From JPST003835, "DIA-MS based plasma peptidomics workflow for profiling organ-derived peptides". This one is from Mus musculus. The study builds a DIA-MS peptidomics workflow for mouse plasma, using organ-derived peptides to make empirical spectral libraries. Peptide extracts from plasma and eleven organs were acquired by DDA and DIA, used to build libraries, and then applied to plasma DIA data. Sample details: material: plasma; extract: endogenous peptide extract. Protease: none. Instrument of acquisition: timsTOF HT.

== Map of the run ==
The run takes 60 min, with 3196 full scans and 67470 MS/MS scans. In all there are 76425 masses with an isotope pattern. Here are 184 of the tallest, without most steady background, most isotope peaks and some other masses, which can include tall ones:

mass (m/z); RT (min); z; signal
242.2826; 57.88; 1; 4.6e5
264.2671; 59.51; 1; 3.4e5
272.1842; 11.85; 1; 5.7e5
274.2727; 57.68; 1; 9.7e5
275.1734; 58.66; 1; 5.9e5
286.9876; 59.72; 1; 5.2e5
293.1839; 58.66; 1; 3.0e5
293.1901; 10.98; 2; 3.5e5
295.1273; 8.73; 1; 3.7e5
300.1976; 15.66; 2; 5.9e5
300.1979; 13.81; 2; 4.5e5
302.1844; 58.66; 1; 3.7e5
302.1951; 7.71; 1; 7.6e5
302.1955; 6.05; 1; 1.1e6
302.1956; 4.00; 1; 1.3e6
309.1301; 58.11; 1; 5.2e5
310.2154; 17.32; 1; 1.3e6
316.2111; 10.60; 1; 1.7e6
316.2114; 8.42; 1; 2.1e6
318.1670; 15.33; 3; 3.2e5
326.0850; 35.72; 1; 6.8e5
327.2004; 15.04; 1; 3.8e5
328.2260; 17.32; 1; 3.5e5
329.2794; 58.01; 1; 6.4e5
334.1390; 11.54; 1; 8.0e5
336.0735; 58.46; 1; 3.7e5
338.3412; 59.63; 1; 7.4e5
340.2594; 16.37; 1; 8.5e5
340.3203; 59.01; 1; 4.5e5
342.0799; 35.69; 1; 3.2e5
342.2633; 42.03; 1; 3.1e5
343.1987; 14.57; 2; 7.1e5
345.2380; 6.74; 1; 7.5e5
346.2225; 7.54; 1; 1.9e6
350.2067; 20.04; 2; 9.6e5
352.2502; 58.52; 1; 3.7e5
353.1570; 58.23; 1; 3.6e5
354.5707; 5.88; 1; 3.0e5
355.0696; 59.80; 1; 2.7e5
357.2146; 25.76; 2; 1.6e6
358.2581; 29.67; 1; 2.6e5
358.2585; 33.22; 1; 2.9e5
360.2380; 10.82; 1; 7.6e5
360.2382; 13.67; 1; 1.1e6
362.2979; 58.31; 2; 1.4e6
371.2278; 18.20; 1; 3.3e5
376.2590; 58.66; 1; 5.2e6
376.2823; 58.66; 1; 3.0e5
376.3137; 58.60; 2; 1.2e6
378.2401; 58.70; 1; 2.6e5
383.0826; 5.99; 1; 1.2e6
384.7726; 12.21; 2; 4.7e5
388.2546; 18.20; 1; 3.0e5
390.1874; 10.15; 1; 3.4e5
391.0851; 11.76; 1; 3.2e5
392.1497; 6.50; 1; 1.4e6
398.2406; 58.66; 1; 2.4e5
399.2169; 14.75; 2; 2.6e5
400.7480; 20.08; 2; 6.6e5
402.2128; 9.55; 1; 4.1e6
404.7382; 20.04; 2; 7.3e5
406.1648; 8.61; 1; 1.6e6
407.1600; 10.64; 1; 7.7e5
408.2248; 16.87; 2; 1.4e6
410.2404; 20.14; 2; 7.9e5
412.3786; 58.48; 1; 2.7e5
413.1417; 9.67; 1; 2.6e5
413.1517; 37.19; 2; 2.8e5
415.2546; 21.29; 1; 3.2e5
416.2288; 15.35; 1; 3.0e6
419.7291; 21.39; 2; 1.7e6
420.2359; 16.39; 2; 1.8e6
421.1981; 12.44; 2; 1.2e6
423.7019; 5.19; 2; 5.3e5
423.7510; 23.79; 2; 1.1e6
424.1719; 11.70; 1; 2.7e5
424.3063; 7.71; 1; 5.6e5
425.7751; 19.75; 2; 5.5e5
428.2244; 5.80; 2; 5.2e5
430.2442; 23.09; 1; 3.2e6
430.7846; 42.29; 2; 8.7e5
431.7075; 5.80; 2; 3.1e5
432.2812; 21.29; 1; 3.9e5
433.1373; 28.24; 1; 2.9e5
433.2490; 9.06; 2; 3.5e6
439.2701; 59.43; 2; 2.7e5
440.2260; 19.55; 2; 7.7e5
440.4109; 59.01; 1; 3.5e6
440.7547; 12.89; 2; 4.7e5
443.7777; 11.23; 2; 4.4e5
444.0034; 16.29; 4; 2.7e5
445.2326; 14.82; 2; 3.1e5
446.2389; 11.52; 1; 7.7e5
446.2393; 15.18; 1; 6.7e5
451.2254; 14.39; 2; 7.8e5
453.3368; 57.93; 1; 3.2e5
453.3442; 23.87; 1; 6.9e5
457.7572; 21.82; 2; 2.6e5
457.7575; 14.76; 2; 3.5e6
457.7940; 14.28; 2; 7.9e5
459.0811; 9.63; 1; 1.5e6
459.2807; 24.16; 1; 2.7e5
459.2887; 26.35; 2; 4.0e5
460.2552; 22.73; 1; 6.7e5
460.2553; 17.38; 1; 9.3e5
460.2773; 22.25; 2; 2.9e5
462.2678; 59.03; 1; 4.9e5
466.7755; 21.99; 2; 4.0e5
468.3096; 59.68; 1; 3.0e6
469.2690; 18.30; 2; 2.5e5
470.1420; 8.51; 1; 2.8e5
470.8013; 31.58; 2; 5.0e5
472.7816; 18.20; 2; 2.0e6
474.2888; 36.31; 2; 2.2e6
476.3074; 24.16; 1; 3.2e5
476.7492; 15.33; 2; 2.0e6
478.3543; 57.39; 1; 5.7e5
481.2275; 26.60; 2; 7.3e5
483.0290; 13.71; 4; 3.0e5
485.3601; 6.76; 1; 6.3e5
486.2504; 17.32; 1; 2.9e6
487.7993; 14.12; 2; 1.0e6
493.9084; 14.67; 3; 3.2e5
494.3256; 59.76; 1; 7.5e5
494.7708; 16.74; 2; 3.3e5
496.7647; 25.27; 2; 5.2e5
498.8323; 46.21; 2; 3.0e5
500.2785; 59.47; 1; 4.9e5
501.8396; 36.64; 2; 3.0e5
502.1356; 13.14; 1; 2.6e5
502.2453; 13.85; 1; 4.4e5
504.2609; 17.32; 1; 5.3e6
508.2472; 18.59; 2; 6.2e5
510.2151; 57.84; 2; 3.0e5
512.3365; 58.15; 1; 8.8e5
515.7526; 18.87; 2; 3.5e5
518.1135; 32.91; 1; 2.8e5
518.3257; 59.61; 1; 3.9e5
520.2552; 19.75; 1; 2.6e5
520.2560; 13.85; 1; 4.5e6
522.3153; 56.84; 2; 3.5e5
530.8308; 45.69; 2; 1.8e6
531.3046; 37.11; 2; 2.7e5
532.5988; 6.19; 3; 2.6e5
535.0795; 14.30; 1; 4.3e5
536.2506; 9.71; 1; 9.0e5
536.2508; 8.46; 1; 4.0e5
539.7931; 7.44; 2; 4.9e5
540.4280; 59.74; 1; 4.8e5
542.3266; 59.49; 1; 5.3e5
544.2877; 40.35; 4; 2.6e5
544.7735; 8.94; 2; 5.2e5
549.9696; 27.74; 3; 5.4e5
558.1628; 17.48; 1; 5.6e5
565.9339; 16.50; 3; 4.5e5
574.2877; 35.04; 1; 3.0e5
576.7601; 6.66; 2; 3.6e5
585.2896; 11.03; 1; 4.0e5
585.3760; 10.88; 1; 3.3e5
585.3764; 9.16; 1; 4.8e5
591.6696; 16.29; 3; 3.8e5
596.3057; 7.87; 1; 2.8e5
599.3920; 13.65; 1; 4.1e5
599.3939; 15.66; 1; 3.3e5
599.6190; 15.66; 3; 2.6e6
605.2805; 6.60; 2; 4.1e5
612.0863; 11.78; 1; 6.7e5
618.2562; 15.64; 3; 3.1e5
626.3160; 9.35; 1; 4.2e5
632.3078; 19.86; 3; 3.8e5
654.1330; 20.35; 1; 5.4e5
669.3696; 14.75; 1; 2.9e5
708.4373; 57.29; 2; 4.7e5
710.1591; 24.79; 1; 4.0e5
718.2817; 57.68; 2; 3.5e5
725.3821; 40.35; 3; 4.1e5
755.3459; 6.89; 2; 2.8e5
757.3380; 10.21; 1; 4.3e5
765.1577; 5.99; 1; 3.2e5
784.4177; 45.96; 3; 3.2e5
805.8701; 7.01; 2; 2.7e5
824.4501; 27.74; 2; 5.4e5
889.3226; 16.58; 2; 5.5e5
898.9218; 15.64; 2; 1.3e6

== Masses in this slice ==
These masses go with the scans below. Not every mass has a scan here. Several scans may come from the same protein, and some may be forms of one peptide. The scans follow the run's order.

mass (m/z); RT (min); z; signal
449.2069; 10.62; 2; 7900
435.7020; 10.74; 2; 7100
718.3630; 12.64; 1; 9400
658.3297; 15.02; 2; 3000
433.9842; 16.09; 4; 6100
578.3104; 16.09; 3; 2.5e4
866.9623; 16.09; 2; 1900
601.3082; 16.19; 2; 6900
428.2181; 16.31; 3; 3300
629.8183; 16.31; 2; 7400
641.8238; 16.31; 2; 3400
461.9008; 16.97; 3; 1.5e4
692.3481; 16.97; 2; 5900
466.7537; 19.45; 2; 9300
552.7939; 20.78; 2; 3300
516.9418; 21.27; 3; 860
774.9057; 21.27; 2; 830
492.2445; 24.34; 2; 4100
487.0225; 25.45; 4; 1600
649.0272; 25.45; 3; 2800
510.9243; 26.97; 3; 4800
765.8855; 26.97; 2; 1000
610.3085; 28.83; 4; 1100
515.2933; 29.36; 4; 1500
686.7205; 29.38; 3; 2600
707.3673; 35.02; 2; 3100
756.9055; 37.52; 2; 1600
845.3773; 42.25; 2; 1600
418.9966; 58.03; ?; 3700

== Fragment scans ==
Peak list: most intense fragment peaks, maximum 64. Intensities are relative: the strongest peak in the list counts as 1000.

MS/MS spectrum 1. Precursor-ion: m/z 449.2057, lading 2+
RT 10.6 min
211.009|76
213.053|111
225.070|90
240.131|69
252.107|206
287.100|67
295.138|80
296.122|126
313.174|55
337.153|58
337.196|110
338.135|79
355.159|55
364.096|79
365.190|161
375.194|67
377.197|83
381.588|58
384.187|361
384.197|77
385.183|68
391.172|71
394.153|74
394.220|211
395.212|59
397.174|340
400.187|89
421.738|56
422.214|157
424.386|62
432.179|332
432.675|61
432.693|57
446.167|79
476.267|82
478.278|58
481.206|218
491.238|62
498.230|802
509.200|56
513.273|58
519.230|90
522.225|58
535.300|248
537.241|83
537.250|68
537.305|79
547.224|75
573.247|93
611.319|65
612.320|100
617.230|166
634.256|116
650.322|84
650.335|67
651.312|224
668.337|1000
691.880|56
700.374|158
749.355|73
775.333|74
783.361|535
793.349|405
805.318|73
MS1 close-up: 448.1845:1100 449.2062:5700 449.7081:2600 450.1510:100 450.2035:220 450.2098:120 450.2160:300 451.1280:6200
Best match: NDGLNHLD (95%)
What each peak is:
ion	m/z
y3	384.187
y4	498.230
y5	611.319
y6	668.337
y7	783.361
b3	287.100
b4	400.187
y4-NH3	481.206
y6-H2O	650.322
y6-NH3	651.312
b2-NH3	213.053
b6-NH3	634.256
internal NH	252.107
internal GLNH	422.214
internal LNHL	478.278

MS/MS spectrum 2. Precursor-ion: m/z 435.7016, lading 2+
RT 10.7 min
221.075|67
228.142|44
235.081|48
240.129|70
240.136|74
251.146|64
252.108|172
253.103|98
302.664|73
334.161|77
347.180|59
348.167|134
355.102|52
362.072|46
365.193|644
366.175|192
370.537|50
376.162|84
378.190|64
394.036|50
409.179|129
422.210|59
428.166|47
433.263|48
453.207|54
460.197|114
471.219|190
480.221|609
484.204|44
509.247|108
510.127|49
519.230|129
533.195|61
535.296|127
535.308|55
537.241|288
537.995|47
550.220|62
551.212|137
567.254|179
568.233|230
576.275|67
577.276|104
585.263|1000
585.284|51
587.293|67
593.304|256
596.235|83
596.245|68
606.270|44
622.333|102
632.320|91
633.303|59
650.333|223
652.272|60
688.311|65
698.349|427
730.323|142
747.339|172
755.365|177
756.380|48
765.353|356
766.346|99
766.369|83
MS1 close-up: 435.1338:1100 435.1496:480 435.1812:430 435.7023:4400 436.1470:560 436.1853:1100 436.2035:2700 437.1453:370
Best match: DGLNHLDS (99%)
What each peak is:
ion	m/z
y2	221.075
y3	334.161
y4	471.219
y5	585.263
y6	698.349
y7	755.365
y7++	378.190
b5	537.241
b6	650.333
b7	765.353
y4-H2O	453.207
y5-H2O	567.254
y5-NH3	568.233
b5-H2O	519.230
b6-H2O	632.320
b6-NH3	633.303
b7-H2O	747.339
a5	509.247
a6	622.333
internal NH	252.108
internal LNH	365.193
internal HLD	366.175
internal NHLD	480.221

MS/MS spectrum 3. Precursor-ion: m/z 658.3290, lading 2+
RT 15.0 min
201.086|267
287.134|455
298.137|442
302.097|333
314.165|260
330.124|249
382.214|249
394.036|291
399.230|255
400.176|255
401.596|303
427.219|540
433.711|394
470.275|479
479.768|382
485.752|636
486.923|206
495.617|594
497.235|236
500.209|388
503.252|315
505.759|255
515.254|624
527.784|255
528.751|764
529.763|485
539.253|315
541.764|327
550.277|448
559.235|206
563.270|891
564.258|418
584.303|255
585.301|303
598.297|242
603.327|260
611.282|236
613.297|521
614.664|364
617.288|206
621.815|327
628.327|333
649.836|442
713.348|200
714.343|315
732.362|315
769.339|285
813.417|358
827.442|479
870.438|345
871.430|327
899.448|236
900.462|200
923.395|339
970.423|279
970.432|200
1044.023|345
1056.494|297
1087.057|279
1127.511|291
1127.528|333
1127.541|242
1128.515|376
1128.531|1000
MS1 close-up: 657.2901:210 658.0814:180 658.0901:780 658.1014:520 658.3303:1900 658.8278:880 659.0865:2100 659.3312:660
Best match: GKVNADEVGGEALG (99%)
What each peak is:
ion	m/z
y6	503.252
b4	399.230
b5	470.275
b6	585.301
b7	714.343
b8	813.417
b9	870.438
b11	1056.494
b11++	528.751
b12	1127.528
y7-H2O	584.303
y8-H2O	713.348
b4-NH3	382.214

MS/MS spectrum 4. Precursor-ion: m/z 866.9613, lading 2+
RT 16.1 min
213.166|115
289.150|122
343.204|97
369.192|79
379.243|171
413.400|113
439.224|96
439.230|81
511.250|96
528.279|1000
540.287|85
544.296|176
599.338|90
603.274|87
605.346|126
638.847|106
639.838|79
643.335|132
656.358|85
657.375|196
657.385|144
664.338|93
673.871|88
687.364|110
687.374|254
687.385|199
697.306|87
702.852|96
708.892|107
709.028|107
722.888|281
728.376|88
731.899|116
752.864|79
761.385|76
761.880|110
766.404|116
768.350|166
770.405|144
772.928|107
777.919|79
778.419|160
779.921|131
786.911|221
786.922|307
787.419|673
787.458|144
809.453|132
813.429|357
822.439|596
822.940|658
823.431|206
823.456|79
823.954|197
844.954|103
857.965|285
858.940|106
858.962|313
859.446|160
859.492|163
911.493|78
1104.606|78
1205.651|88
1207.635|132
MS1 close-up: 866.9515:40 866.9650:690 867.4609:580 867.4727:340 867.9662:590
Best match: VLGHHLGKDFTPAAQAA (99%)
What each peak is:
ion	m/z
y3	289.150
y6	528.279
b5	544.296
b6	657.385
b10	1104.606
b11	1205.651
b13++	687.374
b14++	722.888
b15++	786.922
b16++	822.439
y6-NH3	511.250
b12-NH3++	643.335
b15-H2O++	777.919
b15-NH3++	778.419
b16-H2O++	813.429
prec-H2O++	857.965
internal PAAQA	439.230
b16++ 13C	822.940

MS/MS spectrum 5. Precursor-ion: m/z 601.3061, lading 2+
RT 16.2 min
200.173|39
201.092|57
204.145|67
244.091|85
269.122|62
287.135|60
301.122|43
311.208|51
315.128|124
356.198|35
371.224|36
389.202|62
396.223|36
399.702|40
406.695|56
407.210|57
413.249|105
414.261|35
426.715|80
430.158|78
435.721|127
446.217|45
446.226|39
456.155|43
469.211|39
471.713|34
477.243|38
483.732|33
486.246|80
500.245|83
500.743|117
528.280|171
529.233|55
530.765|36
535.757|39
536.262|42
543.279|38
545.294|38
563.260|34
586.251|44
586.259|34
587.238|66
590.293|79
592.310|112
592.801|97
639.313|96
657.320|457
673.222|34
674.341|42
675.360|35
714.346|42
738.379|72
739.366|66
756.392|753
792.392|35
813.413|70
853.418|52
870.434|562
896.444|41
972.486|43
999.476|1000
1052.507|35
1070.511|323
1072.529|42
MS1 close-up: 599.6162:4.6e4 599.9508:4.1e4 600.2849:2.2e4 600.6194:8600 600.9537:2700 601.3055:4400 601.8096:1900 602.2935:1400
Best match: KVNADEVGGEAL (99%)
What each peak is:
ion	m/z
y4	389.202
y5	446.226
y6	545.294
y7	674.341
b4	413.249
b5	528.280
b6	657.320
b7	756.392
b8	813.413
b8++	407.210
b9	870.434
b9++	435.721
b10	999.476
b10++	500.245
b11	1070.511
b11++	535.757
b4-NH3	396.223
b6-H2O	639.313
b7-H2O	738.379
b7-NH3	739.366
b9-H2O++	426.715
b11-H2O	1052.507
prec-NH3++	592.801
internal GGE	244.091
internal GGEA	315.128
internal NADE	430.158
b11++ 13C	536.262

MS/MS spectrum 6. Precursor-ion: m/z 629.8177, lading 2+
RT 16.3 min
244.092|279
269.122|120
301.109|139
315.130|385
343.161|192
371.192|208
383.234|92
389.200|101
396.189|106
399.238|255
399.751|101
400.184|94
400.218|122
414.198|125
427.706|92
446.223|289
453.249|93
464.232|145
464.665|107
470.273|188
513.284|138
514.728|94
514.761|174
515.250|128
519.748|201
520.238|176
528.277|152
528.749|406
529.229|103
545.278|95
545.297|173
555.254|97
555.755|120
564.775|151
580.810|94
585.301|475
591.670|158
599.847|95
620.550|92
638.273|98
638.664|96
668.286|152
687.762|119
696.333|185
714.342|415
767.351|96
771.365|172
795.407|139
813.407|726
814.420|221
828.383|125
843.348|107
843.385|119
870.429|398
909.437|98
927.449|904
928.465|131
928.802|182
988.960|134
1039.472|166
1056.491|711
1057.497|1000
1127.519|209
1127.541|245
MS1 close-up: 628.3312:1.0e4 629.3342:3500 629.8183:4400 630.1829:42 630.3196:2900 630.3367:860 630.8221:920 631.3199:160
Compared with scan 3, the neutral mass is about 57.02 Da lighter. Shared peaks include scan 3's b5, b6, b7, b8, b9, b11, b11++ and b12. Shifted by that mass: scan 3's y6 to 446.223 (y5 here).
Best match: GKVNADEVGGEAL (99%)
What each peak is:
ion	m/z
y4	389.200
y5	446.223
y6	545.297
b4	399.238
b5	470.273
b6	585.301
b7	714.342
b8	813.407
b9	870.429
b10	927.449
b10++	464.232
b11	1056.491
b11++	528.749
b12	1127.541
y4-H2O	371.192
y8-H2O	771.365
b5-NH3	453.249
b7-H2O	696.333
b8-H2O	795.407
b10-H2O	909.437
b11-NH3	1039.472
b11-H2O++	519.748
b11-NH3++	520.238
b12-H2O++	555.254
b12-NH3++	555.755
internal GGE	244.092
internal GGEA	315.130
internal EVGG	343.161
internal VNAD	400.184

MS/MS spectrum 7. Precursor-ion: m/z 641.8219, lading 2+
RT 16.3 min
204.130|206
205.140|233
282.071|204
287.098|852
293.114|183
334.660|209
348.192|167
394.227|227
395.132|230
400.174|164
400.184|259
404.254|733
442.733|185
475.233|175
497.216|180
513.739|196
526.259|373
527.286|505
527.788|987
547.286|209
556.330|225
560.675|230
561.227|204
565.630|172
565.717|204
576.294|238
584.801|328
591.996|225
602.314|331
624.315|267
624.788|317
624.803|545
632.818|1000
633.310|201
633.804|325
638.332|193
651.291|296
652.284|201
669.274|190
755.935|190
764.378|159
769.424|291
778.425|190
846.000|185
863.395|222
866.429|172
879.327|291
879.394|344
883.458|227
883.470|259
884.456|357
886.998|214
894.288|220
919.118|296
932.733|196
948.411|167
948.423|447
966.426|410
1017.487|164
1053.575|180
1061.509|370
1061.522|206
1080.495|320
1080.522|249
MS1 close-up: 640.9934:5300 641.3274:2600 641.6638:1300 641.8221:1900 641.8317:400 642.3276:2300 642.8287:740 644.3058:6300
Relative to scan 1, the neutral mass is about 385.23 Da heavier. Recurring here: scan 1's b3 and b4. Shifted by that mass: that scan's y3 to 769.424 (y7 here), y4 to 883.458 (y8 here), y6 to 1053.575 (y10 here).
Best match: NDGLNHLDSLKG (99%)
What each peak is:
ion	m/z
y4	404.254
y7	769.424
y8	883.458
y10	1053.575
y10++	527.286
y11++	584.801
b3	287.098
b4	400.184
b6	651.291
b7	764.378
b8	879.394
b9	966.426
y8-NH3	866.429
y11-NH3++	576.294
b9-H2O	948.411
b10-H2O	1061.509
prec-H2O++	632.818
prec-NH3++	633.310

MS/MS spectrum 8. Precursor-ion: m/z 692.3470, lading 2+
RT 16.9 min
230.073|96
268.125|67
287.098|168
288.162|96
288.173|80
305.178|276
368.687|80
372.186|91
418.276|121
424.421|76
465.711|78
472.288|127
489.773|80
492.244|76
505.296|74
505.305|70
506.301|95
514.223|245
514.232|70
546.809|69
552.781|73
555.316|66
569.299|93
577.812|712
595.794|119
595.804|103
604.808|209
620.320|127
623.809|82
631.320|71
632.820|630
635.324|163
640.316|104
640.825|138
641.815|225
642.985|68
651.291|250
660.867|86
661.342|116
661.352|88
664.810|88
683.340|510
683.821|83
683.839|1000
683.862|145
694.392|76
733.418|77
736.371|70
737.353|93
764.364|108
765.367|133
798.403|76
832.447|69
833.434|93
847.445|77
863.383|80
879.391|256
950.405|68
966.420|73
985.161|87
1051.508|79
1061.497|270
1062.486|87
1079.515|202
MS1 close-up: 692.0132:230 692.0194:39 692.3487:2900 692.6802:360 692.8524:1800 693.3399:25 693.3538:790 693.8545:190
Relative to scan 7, this peptide measures about 101.05 Da heavier. Shared peaks include scan 7's b3, b6, b7, b8 and b9. Shifted by that mass, divided by the ion's charge: that scan's y4 to 505.296 (y5 here), y10++ to 577.812 (y11++ here), y11++ to 635.324 (y12++ here).
Best match: NDGLNHLDSLKGT (99%)
What each peak is:
ion	m/z
y3	305.178
y5	505.296
y6	620.320
y7	733.418
y11++	577.812
y12++	635.324
b2	230.073
b3	287.098
b5	514.223
b6	651.291
b7	764.364
b8	879.391
b9	966.420
b10	1079.515
b12++	632.820
y11-NH3++	569.299
b10-H2O	1061.497
b10-NH3	1062.486
b11-NH3++	595.794
b12-H2O++	623.809
a7	736.371
a10	1051.508
prec-H2O++	683.340
prec-NH3++	683.839

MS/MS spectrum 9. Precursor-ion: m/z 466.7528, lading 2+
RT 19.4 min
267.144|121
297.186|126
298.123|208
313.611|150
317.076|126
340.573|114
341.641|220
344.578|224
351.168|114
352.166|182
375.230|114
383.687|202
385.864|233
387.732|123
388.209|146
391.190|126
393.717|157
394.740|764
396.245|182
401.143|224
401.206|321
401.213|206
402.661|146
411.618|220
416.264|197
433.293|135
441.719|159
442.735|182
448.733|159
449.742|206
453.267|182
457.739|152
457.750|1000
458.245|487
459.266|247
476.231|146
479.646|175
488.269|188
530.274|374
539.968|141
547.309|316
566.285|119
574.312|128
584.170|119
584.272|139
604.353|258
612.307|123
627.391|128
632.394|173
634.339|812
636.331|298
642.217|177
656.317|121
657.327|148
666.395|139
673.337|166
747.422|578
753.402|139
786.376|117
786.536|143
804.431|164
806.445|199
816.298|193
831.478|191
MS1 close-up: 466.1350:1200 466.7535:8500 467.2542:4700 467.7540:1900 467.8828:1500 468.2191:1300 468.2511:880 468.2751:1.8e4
Best match: QGLSMRQI (99%)
What each peak is:
ion	m/z
y3	416.264
y4	547.309
y5	634.339
y6	747.422
y7	804.431
b6	673.337
b7++	401.206
y4-NH3	530.274
y7-H2O++	393.717
b6-NH3	656.317
prec-H2O++	457.750
prec-NH3++	458.245
internal LSMR	488.269

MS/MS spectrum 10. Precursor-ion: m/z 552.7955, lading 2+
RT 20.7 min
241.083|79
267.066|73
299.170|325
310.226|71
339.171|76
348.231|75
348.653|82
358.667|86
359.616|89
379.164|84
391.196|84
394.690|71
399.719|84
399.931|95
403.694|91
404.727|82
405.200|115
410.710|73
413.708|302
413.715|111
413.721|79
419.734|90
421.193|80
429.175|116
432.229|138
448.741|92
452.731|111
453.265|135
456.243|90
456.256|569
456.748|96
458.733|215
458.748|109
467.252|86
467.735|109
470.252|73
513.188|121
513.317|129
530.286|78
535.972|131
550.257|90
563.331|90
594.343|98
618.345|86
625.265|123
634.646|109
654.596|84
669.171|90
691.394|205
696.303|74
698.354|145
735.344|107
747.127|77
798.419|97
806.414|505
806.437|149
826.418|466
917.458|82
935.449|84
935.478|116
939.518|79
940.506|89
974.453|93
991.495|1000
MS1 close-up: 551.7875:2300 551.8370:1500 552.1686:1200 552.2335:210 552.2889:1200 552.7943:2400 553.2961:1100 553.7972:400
Best match: IGQDQRQLF (99%)
What each peak is:
ion	m/z
y4	563.331
y5	691.394
y6	806.414
y7++	467.735
y8	991.495
b3	299.170
b6	698.354
b7	826.418
b7++	413.715
b8	939.518
b8++	470.252
y7-NH3	917.458
y7-H2O++	458.733
y8-NH3	974.453
b7-NH3++	405.200
a7	798.419
internal GQDQ	429.175

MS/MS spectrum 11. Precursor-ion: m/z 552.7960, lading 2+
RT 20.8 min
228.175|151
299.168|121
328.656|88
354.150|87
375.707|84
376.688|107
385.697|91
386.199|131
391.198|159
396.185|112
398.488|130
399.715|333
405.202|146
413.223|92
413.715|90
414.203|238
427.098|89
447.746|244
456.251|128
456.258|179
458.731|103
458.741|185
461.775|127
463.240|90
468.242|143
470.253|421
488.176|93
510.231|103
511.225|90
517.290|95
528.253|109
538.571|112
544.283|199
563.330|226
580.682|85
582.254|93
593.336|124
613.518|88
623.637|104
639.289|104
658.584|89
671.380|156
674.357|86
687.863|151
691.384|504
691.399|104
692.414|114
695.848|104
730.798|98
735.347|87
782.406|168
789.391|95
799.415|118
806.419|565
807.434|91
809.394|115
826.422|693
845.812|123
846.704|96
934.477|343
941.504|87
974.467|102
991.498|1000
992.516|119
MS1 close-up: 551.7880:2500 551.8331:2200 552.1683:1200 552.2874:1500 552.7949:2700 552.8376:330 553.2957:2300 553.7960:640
Same precursor as scan 10 and at about the same time. Recurring here: that scan's b3, b7, b7++, b8++, y4, y5, y6 and y8.
Best match: IGQDQRQLF (99%)
What each peak is:
ion	m/z
y4	563.330
y5	691.384
y6	806.419
y7	934.477
y8	991.498
b3	299.168
b4	414.203
b7	826.422
b7++	413.715
b8++	470.253
y5-NH3	674.357
y6-NH3	789.391
y7-H2O++	458.731
y8-NH3	974.467
b4-H2O	396.185
b7-NH3	809.394
b7-NH3++	405.202
prec-NH3++	544.283
internal QRQ	413.223
internal QDQR	528.253

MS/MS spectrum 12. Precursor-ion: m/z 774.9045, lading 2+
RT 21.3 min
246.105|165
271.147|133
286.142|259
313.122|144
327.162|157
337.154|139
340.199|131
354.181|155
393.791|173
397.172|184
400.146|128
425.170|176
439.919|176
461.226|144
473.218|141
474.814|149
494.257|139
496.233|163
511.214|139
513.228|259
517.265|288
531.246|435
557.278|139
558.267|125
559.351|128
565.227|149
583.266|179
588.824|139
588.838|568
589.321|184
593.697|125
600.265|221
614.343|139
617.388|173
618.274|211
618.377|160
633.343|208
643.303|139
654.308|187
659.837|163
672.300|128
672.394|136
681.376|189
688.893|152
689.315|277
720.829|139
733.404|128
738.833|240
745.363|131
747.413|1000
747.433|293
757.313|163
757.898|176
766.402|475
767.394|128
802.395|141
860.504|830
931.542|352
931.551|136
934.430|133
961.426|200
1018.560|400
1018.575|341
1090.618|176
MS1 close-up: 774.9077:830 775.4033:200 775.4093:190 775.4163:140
Best match: GDLSSASAIMGNAKVK (99%)
What each peak is:
ion	m/z
y5	559.351
y7	747.413
y8	860.504
y9	931.542
y10	1018.575
y12++	588.824
y14++	688.893
b3	286.142
b6	531.246
b7	618.274
b8	689.315
b9	802.395
b6-H2O	513.228
b7-H2O	600.265
b14-H2O++	643.303
prec-NH3++	766.402
y12++ 13C	589.321

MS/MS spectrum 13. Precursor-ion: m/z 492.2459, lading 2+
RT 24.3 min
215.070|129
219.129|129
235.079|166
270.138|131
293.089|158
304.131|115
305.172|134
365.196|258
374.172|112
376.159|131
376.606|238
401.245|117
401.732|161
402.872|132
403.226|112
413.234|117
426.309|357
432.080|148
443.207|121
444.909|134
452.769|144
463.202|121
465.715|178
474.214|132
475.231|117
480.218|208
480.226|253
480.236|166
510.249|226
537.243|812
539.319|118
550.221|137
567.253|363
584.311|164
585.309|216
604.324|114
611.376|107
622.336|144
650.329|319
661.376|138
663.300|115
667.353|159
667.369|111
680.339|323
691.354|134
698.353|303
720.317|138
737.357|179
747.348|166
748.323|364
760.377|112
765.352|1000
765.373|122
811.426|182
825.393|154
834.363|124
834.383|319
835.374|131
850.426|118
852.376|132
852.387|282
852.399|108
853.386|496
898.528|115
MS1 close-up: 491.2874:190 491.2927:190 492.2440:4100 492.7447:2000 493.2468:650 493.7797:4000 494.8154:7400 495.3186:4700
Relative to scan 2, this peptide measures about 113.09 Da heavier. Recurring here: that scan's b5, b6 and b7. Moved by the same mass: scan 2's y4 to 584.311 (y5 here), y5 to 698.353 (y6 here), y6 to 811.426 (y7 here).
Best match: DGLNHLDSL (99%)
What each peak is:
ion	m/z
y5	584.311
y6	698.353
y7	811.426
b5	537.243
b6	650.329
b7	765.352
b8	852.387
y6-H2O	680.339
y8-H2O	850.426
b7-H2O	747.348
b7-NH3	748.323
b7-H2O++	374.172
b8-H2O	834.383
b8-NH3	835.374
a6	622.336
a7	737.357
internal LNH	365.196
internal NHLD	480.218

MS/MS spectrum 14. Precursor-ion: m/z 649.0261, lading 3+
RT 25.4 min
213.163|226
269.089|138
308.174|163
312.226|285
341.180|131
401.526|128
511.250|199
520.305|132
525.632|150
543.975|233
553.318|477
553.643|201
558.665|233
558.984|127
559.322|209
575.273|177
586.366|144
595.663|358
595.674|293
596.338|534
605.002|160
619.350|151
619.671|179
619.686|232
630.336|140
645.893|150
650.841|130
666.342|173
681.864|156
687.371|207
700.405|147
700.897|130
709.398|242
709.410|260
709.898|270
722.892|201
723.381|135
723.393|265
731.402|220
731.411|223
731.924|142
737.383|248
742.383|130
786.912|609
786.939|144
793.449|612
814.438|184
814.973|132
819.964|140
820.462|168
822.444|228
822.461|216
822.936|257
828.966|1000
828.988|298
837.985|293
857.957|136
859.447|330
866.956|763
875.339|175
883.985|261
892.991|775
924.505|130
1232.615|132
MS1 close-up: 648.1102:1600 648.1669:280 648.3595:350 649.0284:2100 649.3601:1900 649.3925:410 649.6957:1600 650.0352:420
Against scan 4, this peptide measures about 212.15 Da heavier. Moved by the same mass, divided by the ion's charge: scan 4's b13++ to 793.449 (b15++ here), b14++ to 828.966 (b16++ here), b15++ to 892.991 (b17++ here).
Best match: VIVLGHHLGKDFTPAAQAA (90%)
What each peak is:
ion	m/z
y17++	866.956
b2	213.163
b3	312.226
b13++	709.398
b15++	793.449
b16++	828.966
b17++	892.991
y6-NH3	511.250
y14-H2O++	723.381
y17-H2O++	857.957
b13-H2O++	700.405
b13-NH3++	700.897
b16-H2O++	819.964
b16-NH3++	820.462
b17-H2O++	883.985
internal TPAA	341.180
b13++ 13C	709.898

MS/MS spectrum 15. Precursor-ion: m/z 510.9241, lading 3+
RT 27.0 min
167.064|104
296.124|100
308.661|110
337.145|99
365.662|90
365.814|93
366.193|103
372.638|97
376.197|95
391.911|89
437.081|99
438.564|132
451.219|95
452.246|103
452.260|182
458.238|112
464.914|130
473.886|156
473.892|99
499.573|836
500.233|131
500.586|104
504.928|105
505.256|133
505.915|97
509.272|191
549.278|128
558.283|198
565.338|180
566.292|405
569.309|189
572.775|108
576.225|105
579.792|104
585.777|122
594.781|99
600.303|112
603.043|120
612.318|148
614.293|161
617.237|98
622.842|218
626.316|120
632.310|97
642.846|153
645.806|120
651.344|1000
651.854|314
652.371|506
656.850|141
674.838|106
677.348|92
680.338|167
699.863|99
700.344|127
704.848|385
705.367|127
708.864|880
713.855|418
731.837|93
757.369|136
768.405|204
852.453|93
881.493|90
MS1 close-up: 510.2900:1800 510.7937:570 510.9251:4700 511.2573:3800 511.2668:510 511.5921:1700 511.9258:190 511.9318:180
Against scan 8, the neutral mass is about 147.07 Da heavier. Shifted by that mass, divided by the ion's charge: scan 8's y3 to 452.246 (y4 here), y5 to 652.371 (y6 here), y11++ to 651.344 (y12++ here), y12++ to 708.864 (y13++ here).
Best match: NDGLNHLDSLKGTF (99%)
What each peak is:
ion	m/z
y4	452.246
y5	565.338
y6	652.371
y9++	509.272
y10++	566.292
y11++	622.842
y12++	651.344
y13++	708.864
y13-H2O++	699.863
y13-NH3++	700.344
b13-NH3++	674.838
prec-H2O+++	504.928
prec-NH3+++	505.256

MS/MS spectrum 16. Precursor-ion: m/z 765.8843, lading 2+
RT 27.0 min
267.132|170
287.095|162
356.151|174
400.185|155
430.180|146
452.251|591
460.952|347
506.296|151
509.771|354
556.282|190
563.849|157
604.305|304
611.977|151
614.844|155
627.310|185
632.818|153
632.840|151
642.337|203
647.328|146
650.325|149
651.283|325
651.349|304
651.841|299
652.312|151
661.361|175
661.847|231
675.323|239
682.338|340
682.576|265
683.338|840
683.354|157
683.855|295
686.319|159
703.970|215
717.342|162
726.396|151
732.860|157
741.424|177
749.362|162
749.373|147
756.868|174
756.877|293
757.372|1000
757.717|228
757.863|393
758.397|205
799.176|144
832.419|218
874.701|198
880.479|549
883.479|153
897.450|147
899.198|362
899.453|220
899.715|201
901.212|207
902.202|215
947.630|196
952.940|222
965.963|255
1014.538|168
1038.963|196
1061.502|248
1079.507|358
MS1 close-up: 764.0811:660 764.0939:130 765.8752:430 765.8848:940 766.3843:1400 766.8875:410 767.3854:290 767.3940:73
Relative to scan 8, this peptide measures about 147.07 Da heavier. The peaks in common include that scan's b3, b6, b10 and b12++. Moved by the same mass, divided by the ion's charge: that scan's y3 to 452.251 (y4 here), y7 to 880.479 (y8 here), y11++ to 651.349 (y12++ here).
Best match: NDGLNHLDSLKGTF (99%)
What each peak is:
ion	m/z
y2	267.132
y4	452.251
y8	880.479
y12++	651.349
b3	287.095
b4	400.185
b6	651.283
b10	1079.507
b11++	604.305
b12++	632.818
b13++	683.338
y7-H2O	749.373
y12-H2O++	642.337
b10-H2O	1061.502
prec-H2O++	756.877
prec-NH3++	757.372

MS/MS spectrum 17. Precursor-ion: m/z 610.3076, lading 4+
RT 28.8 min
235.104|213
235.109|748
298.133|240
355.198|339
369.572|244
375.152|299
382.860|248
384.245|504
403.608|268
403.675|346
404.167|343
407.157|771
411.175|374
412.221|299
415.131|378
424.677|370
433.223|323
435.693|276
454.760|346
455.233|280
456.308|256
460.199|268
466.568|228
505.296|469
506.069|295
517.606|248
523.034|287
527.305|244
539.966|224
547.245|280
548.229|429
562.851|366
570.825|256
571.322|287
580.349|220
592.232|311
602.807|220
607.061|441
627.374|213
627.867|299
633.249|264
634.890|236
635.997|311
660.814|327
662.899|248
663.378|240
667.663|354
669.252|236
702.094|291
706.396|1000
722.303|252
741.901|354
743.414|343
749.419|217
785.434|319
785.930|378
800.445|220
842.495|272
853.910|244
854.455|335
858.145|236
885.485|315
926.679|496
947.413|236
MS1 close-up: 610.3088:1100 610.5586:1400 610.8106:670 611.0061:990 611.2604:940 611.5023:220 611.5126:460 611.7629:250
Best match: FDSFGDLSSASAIMGNAKVKAHGK (90%)
What each peak is:
ion	m/z
y7++	384.245
y10++	505.296
y11++	570.825
y14++	706.396
y15++	741.901
y16++	785.434
y18++	885.485
b6	669.252
a2	235.109
internal DSFG	407.157
y11++ 13C	571.322
y16++ 13C	785.930

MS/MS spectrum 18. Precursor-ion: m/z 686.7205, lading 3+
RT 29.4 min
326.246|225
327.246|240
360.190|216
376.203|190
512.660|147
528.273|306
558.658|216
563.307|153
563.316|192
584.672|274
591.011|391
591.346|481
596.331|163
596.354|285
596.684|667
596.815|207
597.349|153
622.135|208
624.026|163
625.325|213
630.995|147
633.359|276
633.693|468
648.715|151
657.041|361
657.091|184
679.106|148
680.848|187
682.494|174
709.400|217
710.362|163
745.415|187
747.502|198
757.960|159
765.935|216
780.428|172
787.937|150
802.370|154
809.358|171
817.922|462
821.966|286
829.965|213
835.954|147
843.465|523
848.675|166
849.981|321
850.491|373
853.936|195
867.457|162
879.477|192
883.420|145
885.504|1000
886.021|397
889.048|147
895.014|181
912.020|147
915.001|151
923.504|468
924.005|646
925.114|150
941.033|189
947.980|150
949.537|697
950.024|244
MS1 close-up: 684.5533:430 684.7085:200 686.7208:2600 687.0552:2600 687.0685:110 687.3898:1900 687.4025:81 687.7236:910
Against scan 14, this peptide measures about 113.08 Da heavier. Moved by the same mass, divided by the ion's charge: that scan's b2 to 326.246 (b3 here), b13++ to 765.935 (b14++ here), b15++ to 849.981 (b16++ here), b16++ to 885.504 (b17++ here), b17++ to 949.537 (b18++ here).
Best match: IVIVLGHHLGKDFTPAAQAA (90%)
What each peak is:
ion	m/z
y4	360.190
y6	528.273
y18++	923.504
b3	326.246
b14++	765.935
b16++	849.981
b17++	885.504
b18++	949.537
y18-NH3++	915.001
b18-NH3++	941.033
b16++ 13C	850.491
y18++ 13C	924.005

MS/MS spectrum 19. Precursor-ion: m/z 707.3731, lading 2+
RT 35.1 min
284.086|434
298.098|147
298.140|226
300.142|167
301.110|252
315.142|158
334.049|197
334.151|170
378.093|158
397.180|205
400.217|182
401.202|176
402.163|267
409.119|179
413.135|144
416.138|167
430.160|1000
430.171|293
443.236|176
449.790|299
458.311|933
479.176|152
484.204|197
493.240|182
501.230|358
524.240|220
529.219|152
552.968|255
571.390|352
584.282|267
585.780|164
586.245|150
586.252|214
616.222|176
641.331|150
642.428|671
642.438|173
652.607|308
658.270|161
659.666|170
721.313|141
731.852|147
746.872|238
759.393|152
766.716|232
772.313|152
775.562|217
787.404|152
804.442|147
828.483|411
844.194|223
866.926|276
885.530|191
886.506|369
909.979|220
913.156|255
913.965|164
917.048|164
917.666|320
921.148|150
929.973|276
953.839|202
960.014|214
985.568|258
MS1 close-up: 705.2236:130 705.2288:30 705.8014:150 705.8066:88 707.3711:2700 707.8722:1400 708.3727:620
Best match: NADEVGGEALGRLL (99%)
What each peak is:
ion	m/z
y4	458.311
y5	571.390
y6	642.428
y8	828.483
y9	885.530
b3	301.110
b4	430.160
b5	529.219
b6	586.245
b8	772.313
y13-H2O++	641.331
b3-NH3	284.086
b4-NH3	413.135
a4	402.163
a5	501.230

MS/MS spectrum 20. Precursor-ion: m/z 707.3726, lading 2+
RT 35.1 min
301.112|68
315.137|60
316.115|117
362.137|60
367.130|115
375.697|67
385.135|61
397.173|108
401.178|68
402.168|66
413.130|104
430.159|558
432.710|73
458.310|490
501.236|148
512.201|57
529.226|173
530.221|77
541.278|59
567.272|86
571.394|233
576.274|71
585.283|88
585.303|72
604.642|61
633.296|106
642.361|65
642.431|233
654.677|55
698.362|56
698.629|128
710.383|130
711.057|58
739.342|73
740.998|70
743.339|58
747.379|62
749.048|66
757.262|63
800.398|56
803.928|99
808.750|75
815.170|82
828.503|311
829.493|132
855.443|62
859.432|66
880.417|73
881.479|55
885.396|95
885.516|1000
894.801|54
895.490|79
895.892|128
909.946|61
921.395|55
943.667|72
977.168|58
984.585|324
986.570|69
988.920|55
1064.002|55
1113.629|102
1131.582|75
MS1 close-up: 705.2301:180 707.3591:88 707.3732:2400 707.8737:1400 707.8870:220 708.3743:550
The same precursor as scan 19 and at about the same time. Recurring here: scan 19's b3, b4, b5, y4, y5, y6 and y9.
Best match: NADEVGGEALGRLL (99%)
What each peak is:
ion	m/z
y4	458.310
y5	571.394
y6	642.431
y8	828.503
y9	885.516
y10	984.585
y11	1113.629
b3	301.112
b4	430.159
b5	529.226
b12++	585.283
b4-NH3	413.130
b5-NH3	512.201
b12-H2O++	576.274
prec-H2O++	698.362
internal ADE	316.115

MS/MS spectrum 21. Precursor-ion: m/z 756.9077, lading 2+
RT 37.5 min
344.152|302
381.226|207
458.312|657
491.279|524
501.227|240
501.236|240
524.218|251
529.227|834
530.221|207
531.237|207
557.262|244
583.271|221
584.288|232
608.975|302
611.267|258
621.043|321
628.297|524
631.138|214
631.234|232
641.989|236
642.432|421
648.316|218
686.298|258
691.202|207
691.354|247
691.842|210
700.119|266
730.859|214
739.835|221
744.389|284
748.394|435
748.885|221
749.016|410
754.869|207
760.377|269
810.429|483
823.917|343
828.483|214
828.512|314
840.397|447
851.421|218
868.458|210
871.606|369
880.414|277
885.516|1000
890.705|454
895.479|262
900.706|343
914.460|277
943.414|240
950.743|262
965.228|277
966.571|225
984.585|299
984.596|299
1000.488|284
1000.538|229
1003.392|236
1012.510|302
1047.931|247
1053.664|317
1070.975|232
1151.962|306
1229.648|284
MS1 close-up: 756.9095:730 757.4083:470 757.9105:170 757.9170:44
Compared with scan 19, this peptide measures about 99.07 Da heavier. Recurring here: that scan's y4, y6 and y9. Shifted by that mass: that scan's b4 to 529.227 (b5 here), b5 to 628.297 (b6 here).
Best match: VNADEVGGEALGRLL (90%)
What each peak is:
ion	m/z
y4	458.312
y6	642.432
y9	885.516
y10	984.585
b5	529.227
b6	628.297
b14++	691.354
y10-H2O	966.571
b6-NH3	611.267
prec-NH3++	748.394

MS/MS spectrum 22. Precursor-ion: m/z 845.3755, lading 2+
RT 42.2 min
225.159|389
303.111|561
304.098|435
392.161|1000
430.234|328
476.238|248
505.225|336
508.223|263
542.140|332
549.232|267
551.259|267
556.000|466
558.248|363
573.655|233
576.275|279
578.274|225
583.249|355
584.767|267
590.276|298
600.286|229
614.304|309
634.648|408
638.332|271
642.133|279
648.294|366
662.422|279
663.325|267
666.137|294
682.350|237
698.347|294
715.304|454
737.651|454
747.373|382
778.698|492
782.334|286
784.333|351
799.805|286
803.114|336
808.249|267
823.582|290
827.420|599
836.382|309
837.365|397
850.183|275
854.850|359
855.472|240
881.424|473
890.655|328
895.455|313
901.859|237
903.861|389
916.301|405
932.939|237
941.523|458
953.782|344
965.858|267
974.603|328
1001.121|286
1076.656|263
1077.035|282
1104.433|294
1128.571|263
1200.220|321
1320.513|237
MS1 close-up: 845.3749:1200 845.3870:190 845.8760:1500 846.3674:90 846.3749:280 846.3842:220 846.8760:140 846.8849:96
Best match: FDSFGDLSSASAIMGNA (90%)
What each peak is:
ion	m/z
y4	392.161
y6	576.275
y7	663.325
b7	782.334
prec-H2O++	836.382

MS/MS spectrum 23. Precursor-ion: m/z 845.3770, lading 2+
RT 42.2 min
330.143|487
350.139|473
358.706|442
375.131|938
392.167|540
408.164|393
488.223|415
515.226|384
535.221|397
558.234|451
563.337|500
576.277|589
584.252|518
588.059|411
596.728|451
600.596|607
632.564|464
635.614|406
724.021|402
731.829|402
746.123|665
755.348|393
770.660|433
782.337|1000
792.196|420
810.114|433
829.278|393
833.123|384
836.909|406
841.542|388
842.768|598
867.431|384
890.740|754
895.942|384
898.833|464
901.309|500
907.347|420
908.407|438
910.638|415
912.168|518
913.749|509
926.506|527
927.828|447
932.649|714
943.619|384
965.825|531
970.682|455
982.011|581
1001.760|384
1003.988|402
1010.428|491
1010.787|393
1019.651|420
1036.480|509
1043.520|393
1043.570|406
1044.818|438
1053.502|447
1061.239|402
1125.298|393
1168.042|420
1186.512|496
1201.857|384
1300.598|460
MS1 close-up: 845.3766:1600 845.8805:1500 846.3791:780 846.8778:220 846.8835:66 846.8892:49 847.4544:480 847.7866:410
Same precursor as scan 22 and at about the same time. Recurring here: scan 22's b7, y4 and y6.
Best match: FDSFGDLSSASAIMGNA (90%)
What each peak is:
ion	m/z
y4	392.167
y6	576.277
y10	908.407
b3	350.139
b7	782.337
y4-NH3	375.131
y5-NH3	488.223

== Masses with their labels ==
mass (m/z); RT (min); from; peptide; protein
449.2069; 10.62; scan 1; NDGLNHLD; Hbb-bs
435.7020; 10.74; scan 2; DGLNHLDS; Hbb-bs
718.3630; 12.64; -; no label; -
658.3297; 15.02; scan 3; GKVNADEVGGEALG; Hbb-bs
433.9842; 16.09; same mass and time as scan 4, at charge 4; VLGHHLGKDFTPAAQAA; Hbb-bs (or a close relative)
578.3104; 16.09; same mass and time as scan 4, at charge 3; VLGHHLGKDFTPAAQAA; Hbb-bs (or a close relative)
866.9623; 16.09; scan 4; VLGHHLGKDFTPAAQAA; Hbb-bs (or a close relative)
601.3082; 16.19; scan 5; KVNADEVGGEAL; Hbb-bs
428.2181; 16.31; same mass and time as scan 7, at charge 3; NDGLNHLDSLKG; Hbb-bs
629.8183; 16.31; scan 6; GKVNADEVGGEAL; Hbb-bs
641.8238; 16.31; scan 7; NDGLNHLDSLKG; Hbb-bs
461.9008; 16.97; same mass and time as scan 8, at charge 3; NDGLNHLDSLKGT; Hbb-bs
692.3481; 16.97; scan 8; NDGLNHLDSLKGT; Hbb-bs
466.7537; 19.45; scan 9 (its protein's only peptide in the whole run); QGLSMRQI; Sumo3 (or a close relative) (rests on one peptide)
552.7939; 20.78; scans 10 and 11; IGQDQRQLF; A1cf
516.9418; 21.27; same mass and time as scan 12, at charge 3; GDLSSASAIMGNAKVK; Hbb-bs
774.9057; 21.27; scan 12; GDLSSASAIMGNAKVK; Hbb-bs
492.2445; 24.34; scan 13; DGLNHLDSL; Hbb-bs
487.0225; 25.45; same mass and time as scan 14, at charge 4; VIVLGHHLGKDFTPAAQAA; Hbb-bs (or a close relative)
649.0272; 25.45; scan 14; VIVLGHHLGKDFTPAAQAA; Hbb-bs (or a close relative)
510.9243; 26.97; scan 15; NDGLNHLDSLKGTF; Hbb-bs
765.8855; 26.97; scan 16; NDGLNHLDSLKGTF; Hbb-bs
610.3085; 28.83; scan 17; FDSFGDLSSASAIMGNAKVKAHGK; Hbb-bs
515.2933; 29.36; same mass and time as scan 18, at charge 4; IVIVLGHHLGKDFTPAAQAA; Hbb-bs (or a close relative)
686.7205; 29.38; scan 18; IVIVLGHHLGKDFTPAAQAA; Hbb-bs (or a close relative)
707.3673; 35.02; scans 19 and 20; NADEVGGEALGRLL; Hbb-bs
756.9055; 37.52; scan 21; VNADEVGGEALGRLL; Hbb-bs
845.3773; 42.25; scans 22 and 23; FDSFGDLSSASAIMGNA; Hbb-bs
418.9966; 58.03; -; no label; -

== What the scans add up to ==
- Scans 1, 2, 3, 4, 5, 6, 7, 8, 12, 13, 14, 15, 16, 17, 18, 19, 20, 21, 22 and 23: 17 peptides of Beta-globin (Hbb-bs, A8DUK4). These scans cover residues 17-33, 43-66, 73-86 and 111-130 of its 147 residues. 3 of the peptides could also come from a close relative.